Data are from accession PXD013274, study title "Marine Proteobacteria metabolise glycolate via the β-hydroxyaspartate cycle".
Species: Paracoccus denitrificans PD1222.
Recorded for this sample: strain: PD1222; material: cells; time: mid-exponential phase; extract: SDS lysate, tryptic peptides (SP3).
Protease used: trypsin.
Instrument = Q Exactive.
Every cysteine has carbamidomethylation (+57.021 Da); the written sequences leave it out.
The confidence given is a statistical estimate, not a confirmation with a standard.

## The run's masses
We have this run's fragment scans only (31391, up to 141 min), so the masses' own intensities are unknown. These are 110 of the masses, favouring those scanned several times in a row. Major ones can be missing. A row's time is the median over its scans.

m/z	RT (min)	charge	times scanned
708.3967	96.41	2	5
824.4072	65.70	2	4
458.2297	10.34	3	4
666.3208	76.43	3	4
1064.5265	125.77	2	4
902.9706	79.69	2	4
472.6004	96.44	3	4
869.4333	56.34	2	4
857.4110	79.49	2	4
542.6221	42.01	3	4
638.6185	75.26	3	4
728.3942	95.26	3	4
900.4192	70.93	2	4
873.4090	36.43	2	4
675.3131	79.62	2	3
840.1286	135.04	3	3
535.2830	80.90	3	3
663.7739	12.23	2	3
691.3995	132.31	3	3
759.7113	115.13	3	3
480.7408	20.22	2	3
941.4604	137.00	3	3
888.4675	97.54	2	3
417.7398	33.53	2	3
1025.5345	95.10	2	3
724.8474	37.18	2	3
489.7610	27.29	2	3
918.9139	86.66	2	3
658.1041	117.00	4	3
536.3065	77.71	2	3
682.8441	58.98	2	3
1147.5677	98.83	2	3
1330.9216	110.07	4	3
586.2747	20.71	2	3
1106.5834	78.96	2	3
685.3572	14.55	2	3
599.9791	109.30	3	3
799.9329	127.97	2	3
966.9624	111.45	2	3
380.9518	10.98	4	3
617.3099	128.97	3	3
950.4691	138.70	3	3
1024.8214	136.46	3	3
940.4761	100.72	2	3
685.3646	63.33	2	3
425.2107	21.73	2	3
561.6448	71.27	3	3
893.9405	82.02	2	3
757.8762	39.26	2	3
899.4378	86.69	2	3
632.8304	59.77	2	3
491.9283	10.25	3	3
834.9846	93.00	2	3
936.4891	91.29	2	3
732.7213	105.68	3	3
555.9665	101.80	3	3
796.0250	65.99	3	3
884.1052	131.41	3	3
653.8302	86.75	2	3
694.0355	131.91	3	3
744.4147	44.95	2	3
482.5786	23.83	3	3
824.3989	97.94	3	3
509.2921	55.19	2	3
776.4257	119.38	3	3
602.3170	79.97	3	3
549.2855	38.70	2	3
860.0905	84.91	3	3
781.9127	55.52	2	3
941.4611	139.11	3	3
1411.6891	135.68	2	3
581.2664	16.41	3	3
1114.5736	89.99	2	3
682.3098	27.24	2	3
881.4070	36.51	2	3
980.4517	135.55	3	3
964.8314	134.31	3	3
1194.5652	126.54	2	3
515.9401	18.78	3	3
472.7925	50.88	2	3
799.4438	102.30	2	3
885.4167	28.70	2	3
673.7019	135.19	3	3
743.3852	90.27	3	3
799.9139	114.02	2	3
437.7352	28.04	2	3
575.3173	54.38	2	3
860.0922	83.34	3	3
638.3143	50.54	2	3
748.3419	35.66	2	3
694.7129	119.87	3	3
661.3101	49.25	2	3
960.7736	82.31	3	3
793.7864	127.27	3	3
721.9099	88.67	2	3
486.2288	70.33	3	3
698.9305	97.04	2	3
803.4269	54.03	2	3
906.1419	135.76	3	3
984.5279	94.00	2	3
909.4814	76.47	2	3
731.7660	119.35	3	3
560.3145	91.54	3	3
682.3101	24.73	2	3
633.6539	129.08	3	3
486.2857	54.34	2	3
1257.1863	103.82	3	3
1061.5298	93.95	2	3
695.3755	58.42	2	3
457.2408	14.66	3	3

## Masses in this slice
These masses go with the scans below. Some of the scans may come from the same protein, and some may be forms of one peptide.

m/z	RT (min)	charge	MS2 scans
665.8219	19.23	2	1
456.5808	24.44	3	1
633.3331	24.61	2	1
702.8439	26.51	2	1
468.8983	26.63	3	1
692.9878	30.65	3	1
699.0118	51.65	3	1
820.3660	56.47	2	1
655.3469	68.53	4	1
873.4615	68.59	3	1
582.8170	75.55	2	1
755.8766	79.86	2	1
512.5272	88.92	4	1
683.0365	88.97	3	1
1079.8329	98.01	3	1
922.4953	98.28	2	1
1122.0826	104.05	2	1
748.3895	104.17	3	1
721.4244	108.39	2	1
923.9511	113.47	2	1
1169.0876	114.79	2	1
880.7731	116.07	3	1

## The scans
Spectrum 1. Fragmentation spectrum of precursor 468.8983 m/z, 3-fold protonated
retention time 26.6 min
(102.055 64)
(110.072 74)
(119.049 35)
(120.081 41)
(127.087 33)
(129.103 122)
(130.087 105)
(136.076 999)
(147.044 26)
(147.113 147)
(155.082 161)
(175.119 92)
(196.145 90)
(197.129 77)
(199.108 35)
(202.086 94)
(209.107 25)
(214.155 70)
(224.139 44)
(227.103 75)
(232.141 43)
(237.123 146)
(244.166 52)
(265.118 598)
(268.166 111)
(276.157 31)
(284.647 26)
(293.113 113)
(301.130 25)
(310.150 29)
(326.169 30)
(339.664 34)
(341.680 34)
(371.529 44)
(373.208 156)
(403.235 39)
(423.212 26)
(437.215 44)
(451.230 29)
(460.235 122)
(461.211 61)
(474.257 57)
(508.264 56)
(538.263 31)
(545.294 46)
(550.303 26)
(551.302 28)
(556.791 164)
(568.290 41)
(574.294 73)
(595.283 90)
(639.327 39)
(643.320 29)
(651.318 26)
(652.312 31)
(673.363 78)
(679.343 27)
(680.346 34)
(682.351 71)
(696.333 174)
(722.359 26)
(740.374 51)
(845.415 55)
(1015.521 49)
Assigned peaks:
m/z 147.113: y1 +K
m/z 276.157: y2 +E
m/z 373.208: y3 +P
m/z 474.257: y4 +T
m/z 545.294: y5 +A
m/z 682.351: y6 +H
m/z 341.680: y6++
m/z 845.415: y7 +Y
m/z 423.212: y7++
m/z 1015.521: y9 +GL
m/z 508.264: y9++
m/z 556.791: y10++ +P
m/z 371.529: y10+++
m/z 293.113: b2 +YE
m/z 129.103: y1-H2O
m/z 130.087: y1-NH3
m/z 265.118: a2
m/z 127.087: int(PG-CO)
m/z 155.082: int(PG)
m/z 199.108: int(TP)
m/z 227.103: int(EP)
m/z 268.166: int(PGL)
m/z 301.130: int(YH)
m/z 310.150: int(HAT)
m/z 568.290: int(PGLYH)
m/z 639.327: int(PGLYHA)
m/z 102.055: E immonium
m/z 110.072: H immonium
m/z 136.076: Y immonium
Match: YEPGLYHATPEK
ID confidence: confident
Runners-up: nothing close

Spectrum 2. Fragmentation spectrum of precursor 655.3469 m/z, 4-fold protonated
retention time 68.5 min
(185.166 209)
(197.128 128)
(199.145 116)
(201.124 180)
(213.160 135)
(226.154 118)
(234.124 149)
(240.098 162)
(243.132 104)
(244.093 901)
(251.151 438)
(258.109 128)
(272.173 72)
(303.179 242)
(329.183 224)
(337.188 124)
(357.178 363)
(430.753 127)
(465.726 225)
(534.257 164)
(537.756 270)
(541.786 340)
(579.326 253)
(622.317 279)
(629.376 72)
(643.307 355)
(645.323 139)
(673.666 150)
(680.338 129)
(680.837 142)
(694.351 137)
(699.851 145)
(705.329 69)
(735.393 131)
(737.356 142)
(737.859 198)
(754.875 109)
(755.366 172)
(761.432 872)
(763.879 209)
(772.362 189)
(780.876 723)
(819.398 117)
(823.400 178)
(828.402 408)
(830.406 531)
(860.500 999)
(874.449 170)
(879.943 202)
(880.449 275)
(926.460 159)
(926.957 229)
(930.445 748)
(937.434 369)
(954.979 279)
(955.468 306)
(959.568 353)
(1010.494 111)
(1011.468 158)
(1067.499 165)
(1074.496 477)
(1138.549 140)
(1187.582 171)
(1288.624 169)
Assigned peaks:
m/z 303.179: y3 +AGR
m/z 579.326: y5 +YI
m/z 694.351: y6 +D
m/z 823.400: y7 +E
m/z 937.434: y8 +N
m/z 1074.496: y9 +H
m/z 537.756: y9++
m/z 1187.582: y10 +L
m/z 1288.624: y11 +T
m/z 680.338: y12++ +A
m/z 737.356: y13++ +N
m/z 780.876: y14++ +S
m/z 830.406: y15++ +V
m/z 879.943: y16++ +V
m/z 251.151: b2 +LH
m/z 761.432: b8
m/z 860.500: b9 +V
m/z 430.753: b9++
m/z 959.568: b10 +V
m/z 772.362: y14-NH3++
m/z 629.376: b6-H2O
m/z 197.128: int(PV)
m/z 199.145: int(VV)
m/z 201.124: int(VT)
m/z 244.093: int(NE)
m/z 680.837: y12++ isotope
m/z 737.859: y13++ isotope
m/z 880.449: y16++ isotope
Match: LHPVTVGGVVVSNATLHNEDYIAGR
ID confidence: confident
Runners-up: nothing close

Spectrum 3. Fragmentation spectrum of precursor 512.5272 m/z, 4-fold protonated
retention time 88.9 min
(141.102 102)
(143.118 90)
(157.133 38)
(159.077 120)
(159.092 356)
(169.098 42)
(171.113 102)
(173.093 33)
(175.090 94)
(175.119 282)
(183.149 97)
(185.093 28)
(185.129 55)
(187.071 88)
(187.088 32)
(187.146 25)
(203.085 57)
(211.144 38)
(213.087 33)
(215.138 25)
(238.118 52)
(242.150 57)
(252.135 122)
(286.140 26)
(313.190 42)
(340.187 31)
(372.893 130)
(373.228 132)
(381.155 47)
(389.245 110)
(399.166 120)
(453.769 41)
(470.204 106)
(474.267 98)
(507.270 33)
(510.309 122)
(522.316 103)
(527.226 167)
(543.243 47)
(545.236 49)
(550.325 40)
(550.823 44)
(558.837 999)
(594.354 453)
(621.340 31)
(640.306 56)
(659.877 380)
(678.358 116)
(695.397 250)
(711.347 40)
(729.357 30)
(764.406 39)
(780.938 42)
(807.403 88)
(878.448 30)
Assigned peaks:
m/z 175.119: y1 +R
m/z 522.316: y4 +PHI
m/z 389.245: y6++ +VR
m/z 453.769: y7++ +E
m/z 510.309: y8++ +L
m/z 558.837: y9++ +P
m/z 372.893: y9+++
m/z 594.354: y10++ +A
m/z 659.877: y11++ +M
m/z 695.397: y12++ +A
m/z 545.236: b5
m/z 729.357: b7 +IA
m/z 550.325: y9-NH3++
m/z 213.087: b2-H2O
m/z 399.166: b3-H2O
m/z 470.204: b4-H2O
m/z 527.226: b5-H2O
m/z 640.306: b6-H2O
m/z 711.347: b7-H2O
m/z 141.102: int(AP-CO)
m/z 143.118: int(GI-CO)
m/z 157.133: int(IA-CO)
m/z 169.098: int(AP)
m/z 171.113: int(GI)
m/z 175.090: int(AM-CO)
m/z 183.149: int(PL-CO)
m/z 185.129: int(IA)
m/z 203.085: int(AM)
m/z 211.144: int(PL)
m/z 242.150: int(AGI)
m/z 313.190: int(AGIA)
m/z 340.187: int(PLE)
m/z 159.092: W immonium
m/z 373.228: y9+++ isotope
m/z 550.823: y9-NH3++ isotope
Match: ETWAGIAMAPLEVRPHIR
ID confidence: confident
Runners-up: nothing close
Apparently also in the isolation window: DAADVAIAEGFAVER (3+, m/z 511.92): b2 187.071, y4 474.267, b6 543.243, y5 621.340, y6 678.358, y7 807.403

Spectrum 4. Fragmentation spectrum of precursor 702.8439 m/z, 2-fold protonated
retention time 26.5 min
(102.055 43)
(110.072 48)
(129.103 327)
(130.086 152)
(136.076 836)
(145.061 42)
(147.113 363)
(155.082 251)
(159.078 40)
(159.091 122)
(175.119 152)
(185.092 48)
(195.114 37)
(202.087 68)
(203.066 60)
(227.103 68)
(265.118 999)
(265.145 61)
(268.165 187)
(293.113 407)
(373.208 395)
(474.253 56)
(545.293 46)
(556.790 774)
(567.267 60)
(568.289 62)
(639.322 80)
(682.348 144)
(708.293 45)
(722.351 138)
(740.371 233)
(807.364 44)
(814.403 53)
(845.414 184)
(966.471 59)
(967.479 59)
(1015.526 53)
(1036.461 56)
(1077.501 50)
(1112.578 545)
Same neutral mass as scan 1, in a different charge state and at about the same time. The peaks in common include that scan's y1, y3, y4, y5, y6, y7, y9 and y10++.
Assigned peaks:
m/z 147.113: y1 +K
m/z 373.208: y3 +PE
m/z 474.253: y4 +T
m/z 545.293: y5 +A
m/z 682.348: y6 +H
m/z 845.414: y7 +Y
m/z 1015.526: y9 +GL
m/z 1112.578: y10 +P
m/z 556.790: y10++
m/z 293.113: b2 +YE
m/z 129.103: y1-H2O
m/z 130.086: y1-NH3
m/z 265.118: a2
m/z 155.082: int(PG)
m/z 227.103: int(EP)
m/z 268.165: int(PGL)
m/z 568.289: int(PGLYH)
m/z 639.322: int(PGLYHA)
m/z 102.055: E immonium
m/z 110.072: H immonium
m/z 136.076: Y immonium
Match: YEPGLYHATPEK
ID confidence: confident
Runners-up: nothing close

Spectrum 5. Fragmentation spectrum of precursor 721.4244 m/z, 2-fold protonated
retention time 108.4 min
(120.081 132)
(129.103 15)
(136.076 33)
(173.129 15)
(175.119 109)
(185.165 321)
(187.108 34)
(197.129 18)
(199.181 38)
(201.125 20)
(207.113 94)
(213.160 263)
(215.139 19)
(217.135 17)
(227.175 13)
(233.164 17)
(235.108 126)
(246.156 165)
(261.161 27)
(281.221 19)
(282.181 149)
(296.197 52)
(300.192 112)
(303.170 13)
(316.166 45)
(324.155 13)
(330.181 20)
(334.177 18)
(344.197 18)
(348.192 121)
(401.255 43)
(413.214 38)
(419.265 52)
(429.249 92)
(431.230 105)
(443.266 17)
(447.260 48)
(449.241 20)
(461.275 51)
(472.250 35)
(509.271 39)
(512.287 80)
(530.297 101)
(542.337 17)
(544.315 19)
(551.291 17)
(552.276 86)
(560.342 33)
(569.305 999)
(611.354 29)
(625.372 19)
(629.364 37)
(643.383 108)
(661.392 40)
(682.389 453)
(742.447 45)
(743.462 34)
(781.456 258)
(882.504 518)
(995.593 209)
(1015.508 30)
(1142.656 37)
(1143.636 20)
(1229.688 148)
Assigned peaks:
m/z 175.119: y1 +R
m/z 246.156: y2 +A
m/z 472.250: y4 +PE
m/z 569.305: y5 +P
m/z 682.389: y6 +L
m/z 781.456: y7 +V
m/z 882.504: y8 +T
m/z 995.593: y9 +L
m/z 1142.656: y10 +F
m/z 1229.688: y11 +S
m/z 213.160: b2 +LV
m/z 300.192: b3 +S
m/z 447.260: b4 +F
m/z 560.342: b5 +L
m/z 661.392: b6 +T
m/z 551.291: y5-H2O
m/z 552.276: y5-NH3
m/z 282.181: b3-H2O
m/z 429.249: b4-H2O
m/z 542.337: b5-H2O
m/z 643.383: b6-H2O
m/z 742.447: b7-H2O
m/z 185.165: a2
m/z 419.265: a4
m/z 173.129: int(TV-CO)
m/z 187.108: int(VS)
m/z 197.129: int(LT-H2O)
m/z 201.125: int(TV)
m/z 207.113: int(SF-CO)
m/z 215.139: int(LT)
m/z 233.164: int(FL-CO)
m/z 235.108: int(SF)
m/z 261.161: int(FL)
m/z 316.166: int(VSF-H2O)
m/z 324.155: int(PPE)
m/z 330.181: int(SFL-H2O)
m/z 334.177: int(VSF)
m/z 348.192: int(SFL)
m/z 449.241: int(SFLT)
m/z 461.275: int(FLTV)
m/z 120.081: F immonium
Match: LVSFLTVLPPEAR
ID confidence: confident
Runners-up: nothing close

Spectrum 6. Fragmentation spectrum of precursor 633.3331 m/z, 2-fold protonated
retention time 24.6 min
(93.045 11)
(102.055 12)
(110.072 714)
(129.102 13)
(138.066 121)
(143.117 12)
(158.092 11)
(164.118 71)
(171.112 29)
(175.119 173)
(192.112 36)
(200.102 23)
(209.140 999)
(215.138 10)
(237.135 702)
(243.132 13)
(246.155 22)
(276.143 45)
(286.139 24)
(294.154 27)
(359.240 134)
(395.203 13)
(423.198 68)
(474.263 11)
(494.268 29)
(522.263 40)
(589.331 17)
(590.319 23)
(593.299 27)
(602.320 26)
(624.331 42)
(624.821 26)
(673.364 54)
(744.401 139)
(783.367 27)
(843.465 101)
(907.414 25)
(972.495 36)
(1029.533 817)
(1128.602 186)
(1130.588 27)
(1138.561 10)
Assigned peaks:
m/z 175.119: y1 +R
m/z 246.155: y2 +A
m/z 359.240: y3 +L
m/z 474.263: y4 +D
m/z 602.320: y5 +Q
m/z 673.364: y6 +A
m/z 744.401: y7 +A
m/z 843.465: y8 +V
m/z 972.495: y9 +E
m/z 1029.533: y10 +G
m/z 1128.602: y11 +V
m/z 237.135: b2 +HV
m/z 294.154: b3 +G
m/z 423.198: b4 +E
m/z 522.263: b5 +V
m/z 593.299: b6 +A
m/z 907.414: b9 +AQD
m/z 158.092: y1-NH3
m/z 276.143: b3-H2O
m/z 209.140: a2
m/z 395.203: a4
m/z 494.268: a5
m/z 624.331: precursor-H2O++
m/z 624.821: precursor-NH3++
m/z 143.117: int(VA-CO)
m/z 171.112: int(VA)
m/z 200.102: int(AQ)
m/z 286.139: int(VGE)
m/z 102.055: E immonium
m/z 110.072: H immonium
Match: HVGEVAAQDLAR
ID confidence: confident
Runners-up: nothing close

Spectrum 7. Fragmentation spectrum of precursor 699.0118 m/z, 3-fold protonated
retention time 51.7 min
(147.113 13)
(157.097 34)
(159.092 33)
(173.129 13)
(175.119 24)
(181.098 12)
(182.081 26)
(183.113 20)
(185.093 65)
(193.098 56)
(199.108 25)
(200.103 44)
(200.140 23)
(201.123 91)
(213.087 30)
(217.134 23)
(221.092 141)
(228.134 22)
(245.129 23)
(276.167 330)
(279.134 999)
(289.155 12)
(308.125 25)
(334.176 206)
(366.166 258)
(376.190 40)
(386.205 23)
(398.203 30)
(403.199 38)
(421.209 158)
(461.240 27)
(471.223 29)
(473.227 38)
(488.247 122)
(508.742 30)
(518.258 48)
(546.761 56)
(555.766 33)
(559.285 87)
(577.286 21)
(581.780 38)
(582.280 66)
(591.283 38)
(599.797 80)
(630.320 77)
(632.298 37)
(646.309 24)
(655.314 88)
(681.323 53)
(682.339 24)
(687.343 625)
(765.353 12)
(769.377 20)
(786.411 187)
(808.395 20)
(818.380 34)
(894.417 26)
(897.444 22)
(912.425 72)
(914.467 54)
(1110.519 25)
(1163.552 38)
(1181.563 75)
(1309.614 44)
Assigned peaks:
m/z 175.119: y1 +R
m/z 276.167: y2 +T
m/z 488.247: y4 +PD
m/z 559.285: y5 +A
m/z 630.320: y6 +A
m/z 687.343: y7 +G
m/z 786.411: y8 +V
m/z 914.467: y9 +Q
m/z 245.129: b2 +FP
m/z 912.425: b9
m/z 1110.519: b11 +PT
m/z 555.766: b11++
m/z 1181.563: b12 +A
m/z 591.283: b12++
m/z 1309.614: b13 +Q
m/z 655.314: b13++
m/z 471.223: y4-NH3
m/z 769.377: y8-NH3
m/z 897.444: y9-NH3
m/z 894.417: b9-H2O
m/z 546.761: b11-H2O++
m/z 1163.552: b12-H2O
m/z 582.280: b12-H2O++
m/z 646.309: b13-H2O++
m/z 217.134: a2
m/z 157.097: int(VG)
m/z 181.098: int(PT-H2O)
m/z 185.093: int(SP)
m/z 199.108: int(PT)
m/z 200.103: int(AQ)
m/z 200.140: int(QV-CO)
m/z 213.087: int(PD)
m/z 228.134: int(QV)
m/z 398.203: int(PTAQ)
Match: FPDLAHSGSPTAQVGAAPDTR
ID confidence: confident
Runners-up: nothing close

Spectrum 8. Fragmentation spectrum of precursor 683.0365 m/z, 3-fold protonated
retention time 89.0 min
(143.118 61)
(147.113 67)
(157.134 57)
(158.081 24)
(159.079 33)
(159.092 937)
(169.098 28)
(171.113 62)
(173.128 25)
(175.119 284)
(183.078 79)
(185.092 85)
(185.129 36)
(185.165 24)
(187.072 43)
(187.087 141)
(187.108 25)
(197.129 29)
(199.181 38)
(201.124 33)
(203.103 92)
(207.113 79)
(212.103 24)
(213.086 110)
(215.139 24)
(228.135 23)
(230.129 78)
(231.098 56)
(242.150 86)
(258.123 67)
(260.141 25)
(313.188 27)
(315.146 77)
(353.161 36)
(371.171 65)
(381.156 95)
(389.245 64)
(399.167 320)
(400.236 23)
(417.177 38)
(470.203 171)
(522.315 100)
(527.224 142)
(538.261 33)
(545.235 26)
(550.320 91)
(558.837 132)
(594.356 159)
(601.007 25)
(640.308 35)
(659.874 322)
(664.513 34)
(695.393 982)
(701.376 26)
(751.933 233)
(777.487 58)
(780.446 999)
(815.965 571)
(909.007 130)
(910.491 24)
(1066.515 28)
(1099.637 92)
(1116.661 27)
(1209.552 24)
The same neutral mass as scan 3, at another charge and at about the same time. The peaks in common include that scan's b5, y1, y4, y6++, y9++, y10++, y11++ and y12++.
Assigned peaks:
m/z 175.119: y1 +R
m/z 522.315: y4 +PHI
m/z 777.487: y6 +VR
m/z 389.245: y6++
m/z 1116.661: y9 +PLE
m/z 558.837: y9++
m/z 594.356: y10++ +A
m/z 659.874: y11++ +M
m/z 695.393: y12++ +A
m/z 751.933: y13++ +I
m/z 780.446: y14++ +G
m/z 815.965: y15++ +A
m/z 909.007: y16++ +W
m/z 231.098: b2 +ET
m/z 417.177: b3 +W
m/z 545.235: b5 +AG
m/z 1099.637: y9-NH3
m/z 550.320: y9-NH3++
m/z 213.086: b2-H2O
m/z 399.167: b3-H2O
m/z 470.203: b4-H2O
m/z 527.224: b5-H2O
m/z 640.308: b6-H2O
m/z 203.103: a2
m/z 143.118: int(GI-CO)
m/z 157.134: int(IA-CO)
m/z 169.098: int(AP)
m/z 171.113: int(GI)
m/z 185.129: int(IA)
m/z 230.129: int(WA-CO)
m/z 242.150: int(AGI)
m/z 258.123: int(WA)
m/z 313.188: int(AGIA)
m/z 315.146: int(WAG)
m/z 159.092: W immonium
Match: ETWAGIAMAPLEVRPHIR
ID confidence: confident
Runners-up: nothing close

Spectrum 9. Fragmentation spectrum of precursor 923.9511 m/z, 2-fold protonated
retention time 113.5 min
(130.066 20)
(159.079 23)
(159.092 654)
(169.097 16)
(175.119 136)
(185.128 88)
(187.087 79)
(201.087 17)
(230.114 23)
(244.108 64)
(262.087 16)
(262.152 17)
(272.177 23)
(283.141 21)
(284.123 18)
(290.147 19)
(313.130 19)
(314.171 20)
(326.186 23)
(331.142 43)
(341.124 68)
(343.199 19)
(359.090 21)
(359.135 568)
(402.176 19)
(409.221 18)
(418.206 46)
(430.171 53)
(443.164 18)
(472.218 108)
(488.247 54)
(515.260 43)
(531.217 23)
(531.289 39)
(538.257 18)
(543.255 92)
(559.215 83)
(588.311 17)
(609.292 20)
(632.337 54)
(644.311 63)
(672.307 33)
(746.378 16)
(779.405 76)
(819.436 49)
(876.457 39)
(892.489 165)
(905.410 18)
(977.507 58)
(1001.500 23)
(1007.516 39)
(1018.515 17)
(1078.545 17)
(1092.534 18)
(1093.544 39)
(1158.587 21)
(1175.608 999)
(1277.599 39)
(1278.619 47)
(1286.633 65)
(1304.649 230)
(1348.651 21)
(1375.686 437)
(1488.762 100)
Assigned peaks:
m/z 175.119: y1 +R
m/z 290.147: y2 +D
m/z 418.206: y3 +Q
m/z 531.289: y4 +L
m/z 632.337: y5 +T
m/z 779.405: y6 +F
m/z 892.489: y7 +I
m/z 1007.516: y8 +D
m/z 1078.545: y9 +A
m/z 1175.608: y10 +P
m/z 588.311: y10++
m/z 1304.649: y11 +E
m/z 1375.686: y12 +A
m/z 1488.762: y13 +I
m/z 359.135: b3 +DGW
m/z 472.218: b4 +I
m/z 543.255: b5 +A
m/z 1158.587: y10-NH3
m/z 1286.633: y11-H2O
m/z 644.311: y11-NH3++
m/z 341.124: b3-H2O
m/z 331.142: a3
m/z 515.260: a5
m/z 169.097: int(PA)
m/z 185.128: int(IA)
m/z 201.087: int(AE)
m/z 244.108: int(GW)
m/z 284.123: int(PAD)
m/z 314.171: int(IAE)
m/z 343.199: int(TLQ)
m/z 159.092: W immonium
Match: DGWIAEPADIFTLQDR
ID confidence: confident
Runners-up: nothing close

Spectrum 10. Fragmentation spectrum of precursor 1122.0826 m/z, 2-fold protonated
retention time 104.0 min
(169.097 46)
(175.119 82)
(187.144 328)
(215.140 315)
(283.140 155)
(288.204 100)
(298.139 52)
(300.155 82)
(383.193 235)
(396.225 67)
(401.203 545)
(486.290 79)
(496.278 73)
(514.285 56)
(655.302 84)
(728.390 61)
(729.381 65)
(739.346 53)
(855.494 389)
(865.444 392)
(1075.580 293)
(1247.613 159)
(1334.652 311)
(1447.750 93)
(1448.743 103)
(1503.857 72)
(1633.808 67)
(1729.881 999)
Assigned peaks:
m/z 175.119: y1 +R
m/z 288.204: y2 +I
m/z 855.494: y7
m/z 1075.580: y9 +GY
m/z 1334.652: y12 +SGD
m/z 1447.750: y13 +L
m/z 1729.881: y16 +PGQ
m/z 865.444: y16++
m/z 215.140: b2 +TI
m/z 401.203: b4 +AD
m/z 514.285: b5 +I
m/z 383.193: b4-H2O
m/z 496.278: b5-H2O
m/z 187.144: a2
m/z 486.290: a5
m/z 283.140: int(PGQ)
m/z 300.155: int(IAD)
m/z 396.225: int(IPGQ)
m/z 1448.743: y13 isotope
Match: TIADIPGQLSGDGYPEVLEIR
ID confidence: confident
Runners-up: nothing close

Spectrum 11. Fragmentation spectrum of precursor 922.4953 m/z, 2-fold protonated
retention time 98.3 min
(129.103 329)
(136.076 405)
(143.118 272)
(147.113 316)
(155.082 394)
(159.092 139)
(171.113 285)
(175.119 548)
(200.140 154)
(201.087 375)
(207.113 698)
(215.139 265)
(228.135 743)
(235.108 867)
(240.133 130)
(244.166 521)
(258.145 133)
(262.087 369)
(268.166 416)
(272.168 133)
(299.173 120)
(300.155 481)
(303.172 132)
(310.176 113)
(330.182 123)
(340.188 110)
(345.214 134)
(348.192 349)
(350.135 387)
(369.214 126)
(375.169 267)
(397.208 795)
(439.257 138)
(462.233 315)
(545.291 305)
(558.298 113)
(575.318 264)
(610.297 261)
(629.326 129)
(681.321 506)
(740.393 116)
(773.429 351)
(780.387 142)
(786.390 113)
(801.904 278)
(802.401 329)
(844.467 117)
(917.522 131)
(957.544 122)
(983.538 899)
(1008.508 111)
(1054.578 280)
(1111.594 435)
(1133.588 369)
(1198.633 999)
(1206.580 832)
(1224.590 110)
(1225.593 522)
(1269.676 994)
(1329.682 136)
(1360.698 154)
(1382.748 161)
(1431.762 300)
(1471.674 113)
Assigned peaks:
m/z 147.113: y1 +K
m/z 244.166: y2 +P
m/z 545.291: y5 +TAE
m/z 983.538: y9
m/z 1054.578: y10 +A
m/z 1111.594: y11 +G
m/z 1198.633: y12 +S
m/z 1269.676: y13 +A
m/z 1382.748: y14 +L
m/z 235.108: b2 +SF
m/z 348.192: b3 +L
m/z 462.233: b4 +N
m/z 575.318: b5 +L
m/z 129.103: y1-H2O
m/z 740.393: y15-NH3++
m/z 330.182: b3-H2O
m/z 558.298: b5-NH3
m/z 629.326: b6-NH3
m/z 207.113: a2
m/z 299.173: int(NLA)
m/z 439.257: int(PLEV)
Match: SFLNLASGAPLEVTAEPK
ID confidence: confident
Runners-up: nothing close
Apparently also in the isolation window: ELPGLEPDGDLVWNYK (2+, m/z 922.96): y2 310.176, b3 340.188, b4 397.208, y4 610.297, y10 1206.580

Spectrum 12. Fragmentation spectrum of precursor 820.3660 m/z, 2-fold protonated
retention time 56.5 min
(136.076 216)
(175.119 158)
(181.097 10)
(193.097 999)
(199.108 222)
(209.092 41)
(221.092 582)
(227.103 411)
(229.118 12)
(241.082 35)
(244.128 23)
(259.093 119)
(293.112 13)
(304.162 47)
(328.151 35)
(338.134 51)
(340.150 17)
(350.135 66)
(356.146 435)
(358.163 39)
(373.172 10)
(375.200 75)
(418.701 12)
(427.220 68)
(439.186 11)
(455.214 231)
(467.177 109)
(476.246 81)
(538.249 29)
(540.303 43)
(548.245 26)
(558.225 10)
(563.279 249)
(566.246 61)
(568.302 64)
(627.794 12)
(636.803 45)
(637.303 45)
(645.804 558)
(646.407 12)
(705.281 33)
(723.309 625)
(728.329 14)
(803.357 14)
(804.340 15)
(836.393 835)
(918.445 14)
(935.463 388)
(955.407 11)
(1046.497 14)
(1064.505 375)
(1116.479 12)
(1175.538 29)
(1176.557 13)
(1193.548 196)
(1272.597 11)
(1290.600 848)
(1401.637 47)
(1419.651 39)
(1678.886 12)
Assigned peaks:
m/z 175.119: y1 +R
m/z 304.162: y2 +E
m/z 375.200: y3 +A
m/z 476.246: y4 +T
m/z 563.279: y5 +S
m/z 723.309: y6 +C
m/z 836.393: y7 +L
m/z 418.701: y7++
m/z 935.463: y8 +V
m/z 1064.505: y9 +E
m/z 1193.548: y10 +E
m/z 1290.600: y11 +P
m/z 645.804: y11++
m/z 1419.651: y12 +E
m/z 221.092: b2 +GY
m/z 350.135: b3 +E
m/z 804.340: b7
m/z 918.445: y8-NH3
m/z 1046.497: y9-H2O
m/z 1175.538: y10-H2O
m/z 1272.597: y11-H2O
m/z 636.803: y11-H2O++
m/z 1401.637: y12-H2O
m/z 558.225: b5-H2O
m/z 193.097: a2
m/z 199.108: int(EP-CO)
m/z 209.092: int(EP-H2O)
m/z 227.103: int(EP)
m/z 229.118: int(EV)
m/z 241.082: int(EE-H2O)
m/z 259.093: int(EE)
m/z 293.112: int(YE)
m/z 338.134: int(EPE-H2O)
m/z 340.150: int(EEV-H2O)
m/z 356.146: int(EPE)
m/z 358.163: int(EEV)
m/z 455.214: int(PEEV)
m/z 568.302: int(PEEVL)
m/z 728.329: int(PEEVLC)
m/z 136.076: Y immonium
m/z 637.303: y11-H2O++ isotope
Match: GYEPEEVLCSTAER
ID confidence: confident
Runners-up: nothing close

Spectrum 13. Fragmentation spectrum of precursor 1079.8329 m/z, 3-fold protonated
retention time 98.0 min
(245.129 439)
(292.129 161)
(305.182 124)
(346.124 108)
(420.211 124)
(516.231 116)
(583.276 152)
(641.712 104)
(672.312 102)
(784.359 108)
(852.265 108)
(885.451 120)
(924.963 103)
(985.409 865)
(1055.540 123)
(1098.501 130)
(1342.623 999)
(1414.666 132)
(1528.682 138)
Assigned peaks:
m/z 305.182: y3 +ASK
m/z 420.211: y4 +D
m/z 583.276: y5 +Y
m/z 985.409: y9
m/z 1098.501: y10 +I
m/z 1342.623: y12 +PF
m/z 1528.682: y14 +DA
m/z 1055.540: b10
m/z 245.129: int(PF)
m/z 292.129: int(YQ)
m/z 346.124: int(SEE)
Match: LSEEVAQANLAYYQEDAPFISDAEYDASK
ID confidence: fairly confident
Runners-up: nothing close

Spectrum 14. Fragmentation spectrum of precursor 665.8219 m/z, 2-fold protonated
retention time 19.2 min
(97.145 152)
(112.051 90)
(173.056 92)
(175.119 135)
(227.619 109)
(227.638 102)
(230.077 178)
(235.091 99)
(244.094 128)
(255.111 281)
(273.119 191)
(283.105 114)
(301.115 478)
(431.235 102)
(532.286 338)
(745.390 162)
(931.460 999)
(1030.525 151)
Assigned peaks:
m/z 175.119: y1 +R
m/z 431.235: y4 +ANA
m/z 532.286: y5 +T
m/z 745.390: y7 +NV
m/z 931.460: y9 +GE
m/z 1030.525: y10 +V
m/z 173.056: b2 +GD
m/z 230.077: b3 +G
m/z 301.115: b4 +A
m/z 283.105: b4-H2O
m/z 273.119: a4
m/z 244.094: int(EN)
Match: GDGAVGENVTANAR
ID confidence: confident
Runners-up: nothing close

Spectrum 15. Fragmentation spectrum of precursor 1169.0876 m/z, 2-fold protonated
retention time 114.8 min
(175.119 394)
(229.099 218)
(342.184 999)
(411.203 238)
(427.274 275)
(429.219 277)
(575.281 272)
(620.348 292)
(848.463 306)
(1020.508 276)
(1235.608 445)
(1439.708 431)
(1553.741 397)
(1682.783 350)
Assigned peaks:
m/z 175.119: y1 +R
m/z 620.348: y5
m/z 848.463: y7 +VE
m/z 1020.508: y9 +GD
m/z 1235.608: y11 +SQ
m/z 1439.708: y13 +GF
m/z 1553.741: y14 +N
m/z 1682.783: y15 +E
m/z 342.184: b3 +LPM
m/z 429.219: int(PMLS)
Match: LPMLSLENGFSQGDVEAFVQR
ID confidence: fairly confident
Runners-up: nothing close

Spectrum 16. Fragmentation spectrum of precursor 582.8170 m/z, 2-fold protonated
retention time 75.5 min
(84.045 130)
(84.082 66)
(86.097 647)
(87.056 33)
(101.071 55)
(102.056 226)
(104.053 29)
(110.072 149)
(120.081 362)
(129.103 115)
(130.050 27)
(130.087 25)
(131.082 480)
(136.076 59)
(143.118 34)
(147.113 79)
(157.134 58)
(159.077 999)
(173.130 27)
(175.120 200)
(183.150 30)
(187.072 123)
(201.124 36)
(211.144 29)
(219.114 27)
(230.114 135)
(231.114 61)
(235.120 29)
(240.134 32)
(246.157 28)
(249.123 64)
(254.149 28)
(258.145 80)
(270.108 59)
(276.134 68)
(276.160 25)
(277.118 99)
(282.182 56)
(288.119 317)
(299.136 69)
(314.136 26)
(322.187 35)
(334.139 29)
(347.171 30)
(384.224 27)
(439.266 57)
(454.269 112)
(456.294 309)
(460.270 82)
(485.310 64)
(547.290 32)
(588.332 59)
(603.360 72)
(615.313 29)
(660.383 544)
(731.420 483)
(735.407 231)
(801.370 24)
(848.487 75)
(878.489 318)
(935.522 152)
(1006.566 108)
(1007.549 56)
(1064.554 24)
Assigned peaks:
m/z 147.113: y1 +K
m/z 276.160: y2 +E
m/z 460.270: y4 +AI
m/z 588.332: y5 +Q
m/z 735.407: y6 +F
m/z 848.487: y7 +L
m/z 935.522: y8 +S
m/z 1006.566: y9 +A
m/z 159.077: b2 +SA
m/z 230.114: b3 +A
m/z 129.103: y1-H2O
m/z 130.087: y1-NH3
m/z 258.145: y2-H2O
m/z 299.136: b4-H2O
m/z 131.082: a2
m/z 173.130: int(SL-CO)
m/z 201.124: int(SL)
m/z 276.134: int(FQ)
m/z 347.171: int(FQA)
m/z 84.045: E-H2O immonium
m/z 84.082: K-NH3 immonium
m/z 86.097: L/I immonium
m/z 101.071: Q immonium
m/z 102.056: E immonium
m/z 120.081: F immonium
Match: SAASLFQAIEK
ID confidence: confident
Runners-up: nothing close
Apparently also in the isolation window: TGEFAGFPLAR (2+, m/z 583.30): y1 175.120, y2 246.157, b3 288.119, y4 456.294, y5 603.360, y6 660.383, y7 731.420, y8 878.489, y10 1064.554

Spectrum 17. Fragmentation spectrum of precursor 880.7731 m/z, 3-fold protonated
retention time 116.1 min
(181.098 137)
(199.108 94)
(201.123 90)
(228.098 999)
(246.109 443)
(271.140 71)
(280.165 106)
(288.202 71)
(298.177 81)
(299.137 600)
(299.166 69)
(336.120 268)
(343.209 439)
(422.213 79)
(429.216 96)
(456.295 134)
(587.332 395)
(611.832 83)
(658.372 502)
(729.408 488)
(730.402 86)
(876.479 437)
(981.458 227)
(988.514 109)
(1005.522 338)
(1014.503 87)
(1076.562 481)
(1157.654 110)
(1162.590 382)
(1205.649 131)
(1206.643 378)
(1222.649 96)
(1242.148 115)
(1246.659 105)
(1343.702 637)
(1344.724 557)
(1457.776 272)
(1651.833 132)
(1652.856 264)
Assigned peaks:
m/z 343.209: y3 +PAR
m/z 456.295: y4 +L
m/z 587.332: y5 +M
m/z 658.372: y6 +A
m/z 729.408: y7 +A
m/z 876.479: y8 +F
m/z 1005.522: y9 +E
m/z 1076.562: y10 +A
m/z 1246.659: y12 +GI
m/z 1343.702: y13 +P
m/z 1457.776: y14 +N
m/z 1651.833: y16 +GH
m/z 1162.590: y22++
m/z 246.109: b3 +SAS
m/z 228.098: b3-H2O
m/z 299.137: b4-H2O
m/z 181.098: int(PT-H2O)
m/z 199.108: int(PT)
m/z 201.123: int(TV)
m/z 280.165: int(PTV-H2O)
m/z 298.177: int(PTV)
m/z 422.213: int(IGHN)
m/z 429.216: int(PTVM)
Match: SASAPTVMMIGHNPGIAEFAAMLPAR
ID confidence: confident
Runners-up: nothing close

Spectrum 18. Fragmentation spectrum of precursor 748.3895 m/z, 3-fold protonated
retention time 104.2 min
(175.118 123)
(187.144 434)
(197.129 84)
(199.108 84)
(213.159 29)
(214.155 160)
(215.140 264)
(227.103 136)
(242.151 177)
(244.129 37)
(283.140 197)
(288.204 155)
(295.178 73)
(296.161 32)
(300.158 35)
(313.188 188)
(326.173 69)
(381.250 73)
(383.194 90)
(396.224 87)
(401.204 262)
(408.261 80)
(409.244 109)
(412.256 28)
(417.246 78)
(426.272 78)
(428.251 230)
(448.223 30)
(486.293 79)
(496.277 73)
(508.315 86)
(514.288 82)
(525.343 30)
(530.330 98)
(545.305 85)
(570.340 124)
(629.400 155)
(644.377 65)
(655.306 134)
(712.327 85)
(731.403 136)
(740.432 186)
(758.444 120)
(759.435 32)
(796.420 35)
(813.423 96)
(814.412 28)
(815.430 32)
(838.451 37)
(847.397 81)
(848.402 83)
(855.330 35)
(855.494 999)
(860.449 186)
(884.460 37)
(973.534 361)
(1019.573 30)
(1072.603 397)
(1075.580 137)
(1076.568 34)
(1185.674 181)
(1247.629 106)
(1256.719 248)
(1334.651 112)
Same neutral mass as scan 10, at another charge and at about the same time. Recurring here: scan 10's b2, b4, b5, y1, y2, y7, y9 and y12.
Assigned peaks:
m/z 175.118: y1 +R
m/z 288.204: y2 +I
m/z 417.246: y3 +E
m/z 530.330: y4 +L
m/z 629.400: y5 +V
m/z 758.444: y6 +E
m/z 855.494: y7 +P
m/z 428.251: y7++
m/z 1075.580: y9 +GY
m/z 1247.629: y11 +GD
m/z 1334.651: y12 +S
m/z 215.140: b2 +TI
m/z 401.204: b4 +AD
m/z 514.288: b5 +I
m/z 796.420: b8 +PGQ
m/z 740.432: y6-H2O
m/z 197.129: b2-H2O
m/z 383.194: b4-H2O
m/z 496.277: b5-H2O
m/z 187.144: a2
m/z 486.293: a5
m/z 199.108: int(PE-CO)
m/z 213.159: int(VL)
m/z 214.155: int(QL-CO)
m/z 227.103: int(PE)
m/z 242.151: int(QL)
m/z 283.140: int(PGQ)
m/z 300.158: int(IAD)
m/z 326.173: int(DIP)
m/z 396.224: int(IPGQ)
Match: TIADIPGQLSGDGYPEVLEIR
ID confidence: confident
Runners-up: nothing close

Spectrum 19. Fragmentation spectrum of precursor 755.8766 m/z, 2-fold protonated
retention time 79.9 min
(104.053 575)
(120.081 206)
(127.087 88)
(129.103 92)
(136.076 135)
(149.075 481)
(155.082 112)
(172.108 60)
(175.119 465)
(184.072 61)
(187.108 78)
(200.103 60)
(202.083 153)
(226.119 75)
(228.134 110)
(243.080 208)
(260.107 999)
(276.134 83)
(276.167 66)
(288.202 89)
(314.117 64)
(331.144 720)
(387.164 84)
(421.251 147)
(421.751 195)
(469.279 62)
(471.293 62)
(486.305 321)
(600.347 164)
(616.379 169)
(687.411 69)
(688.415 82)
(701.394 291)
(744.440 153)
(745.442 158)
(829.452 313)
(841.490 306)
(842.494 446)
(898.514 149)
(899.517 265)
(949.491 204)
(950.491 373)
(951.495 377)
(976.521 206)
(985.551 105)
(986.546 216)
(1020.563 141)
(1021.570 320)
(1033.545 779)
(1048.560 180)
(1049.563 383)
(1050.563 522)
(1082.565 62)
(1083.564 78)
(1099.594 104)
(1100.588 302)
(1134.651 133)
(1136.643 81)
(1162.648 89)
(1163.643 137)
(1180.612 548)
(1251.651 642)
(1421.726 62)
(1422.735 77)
Assigned peaks:
m/z 175.119: y1 +R
m/z 276.167: y2 +T
m/z 486.305: y4 +PL
m/z 600.347: y5 +N
m/z 701.394: y6 +T
m/z 829.452: y7 +Q
m/z 976.521: y8 +F
m/z 1033.545: y9 +G
m/z 1180.612: y10 +F
m/z 1251.651: y11 +A
m/z 260.107: b2 +MQ
m/z 331.144: b3 +A
m/z 469.279: y4-NH3
m/z 243.080: b2-NH3
m/z 314.117: b3-NH3
m/z 172.108: int(QA-CO)
m/z 200.103: int(QA)
m/z 276.134: int(FQ)
m/z 104.053: M immonium
m/z 120.081: F immonium
Match: MQAFGFQTNPLTR
ID confidence: confident
Runners-up: nothing close

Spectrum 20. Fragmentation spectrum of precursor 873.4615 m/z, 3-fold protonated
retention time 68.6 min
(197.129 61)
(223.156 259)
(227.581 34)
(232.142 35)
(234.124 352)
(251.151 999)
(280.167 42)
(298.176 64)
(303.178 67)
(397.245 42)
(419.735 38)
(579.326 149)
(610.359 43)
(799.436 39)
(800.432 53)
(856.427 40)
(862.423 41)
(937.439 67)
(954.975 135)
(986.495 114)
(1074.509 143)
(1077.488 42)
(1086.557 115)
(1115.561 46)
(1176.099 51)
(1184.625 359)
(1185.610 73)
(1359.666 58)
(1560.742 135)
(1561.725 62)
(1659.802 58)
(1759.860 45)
The same neutral mass as scan 2, in a different charge state and at about the same time. Recurring here: that scan's b2, y3, y5 and y8.
Assigned peaks:
m/z 232.142: y2 +GR
m/z 303.178: y3 +A
m/z 579.326: y5 +YI
m/z 937.439: y8 +NED
m/z 1359.666: y12
m/z 1560.742: y14 +SN
m/z 1659.802: y15 +V
m/z 986.495: y19++
m/z 1086.557: y21++ +TV
m/z 1184.625: y23++ +PV
m/z 251.151: b2 +LH
m/z 1176.099: y23-NH3++
m/z 1185.610: b23-NH3++
m/z 223.156: a2
m/z 197.129: int(PV)
m/z 280.167: int(PVT-H2O)
m/z 298.176: int(PVT)
m/z 397.245: int(PVTV)
Match: LHPVTVGGVVVSNATLHNEDYIAGR
ID confidence: fairly confident
Runners-up: nothing close

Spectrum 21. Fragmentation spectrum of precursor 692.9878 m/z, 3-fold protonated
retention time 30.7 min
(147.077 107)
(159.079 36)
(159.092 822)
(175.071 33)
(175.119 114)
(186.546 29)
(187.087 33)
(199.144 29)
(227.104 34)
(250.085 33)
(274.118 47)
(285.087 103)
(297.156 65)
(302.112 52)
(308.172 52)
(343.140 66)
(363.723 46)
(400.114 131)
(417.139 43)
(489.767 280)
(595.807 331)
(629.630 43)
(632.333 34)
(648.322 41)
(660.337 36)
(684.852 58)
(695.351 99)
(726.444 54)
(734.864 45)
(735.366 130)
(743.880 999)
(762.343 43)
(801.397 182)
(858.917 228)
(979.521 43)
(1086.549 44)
Assigned peaks:
m/z 175.119: y1 +R
m/z 726.444: y6
m/z 363.723: y6++
m/z 489.767: y8++ +HD
m/z 595.807: y10++ +PD
m/z 695.351: y12++ +AQ
m/z 743.880: y13++ +P
m/z 801.397: y14++ +D
m/z 858.917: y15++ +D
m/z 175.071: b2 +SS
m/z 734.864: y13-H2O++
m/z 735.366: y13-NH3++
m/z 343.140: b3-H2O
m/z 147.077: a2
m/z 274.118: int(SW)
m/z 297.156: int(PAQ)
m/z 302.112: int(WD)
m/z 417.139: int(WDD)
m/z 159.092: W immonium
Match: SSWDDPAQPDHDRPLNAR
ID confidence: confident
Runners-up: nothing close

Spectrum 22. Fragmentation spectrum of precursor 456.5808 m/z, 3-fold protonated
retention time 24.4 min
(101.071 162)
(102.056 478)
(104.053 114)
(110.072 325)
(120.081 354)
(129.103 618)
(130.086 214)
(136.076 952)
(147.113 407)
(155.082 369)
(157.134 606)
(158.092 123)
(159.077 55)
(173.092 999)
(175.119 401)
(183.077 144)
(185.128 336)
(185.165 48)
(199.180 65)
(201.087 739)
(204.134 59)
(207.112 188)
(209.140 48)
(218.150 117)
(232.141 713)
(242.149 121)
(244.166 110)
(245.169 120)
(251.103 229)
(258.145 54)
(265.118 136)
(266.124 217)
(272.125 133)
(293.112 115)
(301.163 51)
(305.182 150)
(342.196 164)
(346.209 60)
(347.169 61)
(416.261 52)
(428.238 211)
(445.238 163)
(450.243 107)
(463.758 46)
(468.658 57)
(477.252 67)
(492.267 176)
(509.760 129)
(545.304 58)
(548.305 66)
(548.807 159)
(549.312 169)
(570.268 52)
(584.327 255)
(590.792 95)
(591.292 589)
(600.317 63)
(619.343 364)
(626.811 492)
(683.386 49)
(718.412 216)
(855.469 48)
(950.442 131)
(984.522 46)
Assigned peaks:
m/z 147.113: y1 +K
m/z 218.150: y2 +A
m/z 305.182: y3 +S
m/z 548.305: y6 +GSV
m/z 619.343: y7 +A
m/z 718.412: y8 +V
m/z 855.469: y9 +H
m/z 428.238: y9++
m/z 463.758: y10++ +A
m/z 492.267: y11++ +G
m/z 548.807: y12++ +L
m/z 584.327: y13++ +A
m/z 201.087: b2 +AE
m/z 272.125: b3 +A
m/z 129.103: y1-H2O
m/z 130.086: y1-NH3
m/z 183.077: b2-H2O
m/z 173.092: a2
m/z 242.149: int(ALG)
m/z 258.145: int(VSA)
m/z 266.124: int(GAH)
m/z 102.056: E immonium
m/z 110.072: H immonium
m/z 549.312: y12++ isotope
Match: AEALGAHVAGSVSAK
ID confidence: confident
Runners-up: nothing close

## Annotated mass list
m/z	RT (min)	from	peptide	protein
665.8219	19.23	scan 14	GDGAVGENVTANAR	ligA
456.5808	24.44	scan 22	AEALGAHVAGSVSAK	ligA
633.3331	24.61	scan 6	HVGEVAAQDLAR	ligA
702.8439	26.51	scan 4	YEPGLYHATPEK	Putative phosphohistidine phosphatase, SixA (A1B0E8)
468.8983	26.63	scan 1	YEPGLYHATPEK	Putative phosphohistidine phosphatase, SixA (A1B0E8)
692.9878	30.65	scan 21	SSWDDPAQPDHDRPLNAR	Putative phosphohistidine phosphatase, SixA (A1B0E8)
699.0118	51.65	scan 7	FPDLAHSGSPTAQVGAAPDTR	ligA
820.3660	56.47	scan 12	GYEPEEVLCSTAER	Putative phosphohistidine phosphatase, SixA (A1B0E8)
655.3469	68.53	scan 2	LHPVTVGGVVVSNATLHNEDYIAGR	ligA
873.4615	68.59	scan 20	LHPVTVGGVVVSNATLHNEDYIAGR	ligA
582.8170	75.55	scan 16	SAASLFQAIEK	ligA
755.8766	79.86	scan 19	MQAFGFQTNPLTR	ligA
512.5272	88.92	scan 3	ETWAGIAMAPLEVRPHIR	Putative phosphohistidine phosphatase, SixA (A1B0E8)
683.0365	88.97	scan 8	ETWAGIAMAPLEVRPHIR	Putative phosphohistidine phosphatase, SixA (A1B0E8)
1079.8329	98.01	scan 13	LSEEVAQANLAYYQEDAPFISDAEYDASK	ligA
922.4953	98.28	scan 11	SFLNLASGAPLEVTAEPK	ligA
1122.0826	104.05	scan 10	TIADIPGQLSGDGYPEVLEIR	ligA
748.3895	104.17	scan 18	TIADIPGQLSGDGYPEVLEIR	ligA
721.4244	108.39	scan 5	LVSFLTVLPPEAR	ligA
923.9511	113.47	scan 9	DGWIAEPADIFTLQDR	ligA
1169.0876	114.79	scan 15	LPMLSLENGFSQGDVEAFVQR	ligA
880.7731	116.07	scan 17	SASAPTVMMIGHNPGIAEFAAMLPAR	Putative phosphohistidine phosphatase, SixA (A1B0E8)

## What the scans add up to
- Scans 1, 3, 4, 8, 12, 17 and 21: 5 peptides of Putative phosphohistidine phosphatase, SixA (Pden_0881, A1B0E8). These scans cover residues 17-34, 50-63, 66-95 and 102-127 of its 172 residues.
- Scans 2, 5, 6, 7, 9, 10, 11, 13, 14, 15, 16, 18, 19, 20 and 22: 13 peptides of DNA ligase (ligA, A1B9F5). These scans cover residues 40-68, 78-98, 106-126, 129-146, 168-202, 273-285, 370-394, 503-518, 537-547, 564-575, 674-686 and 715-729 of its 765 residues.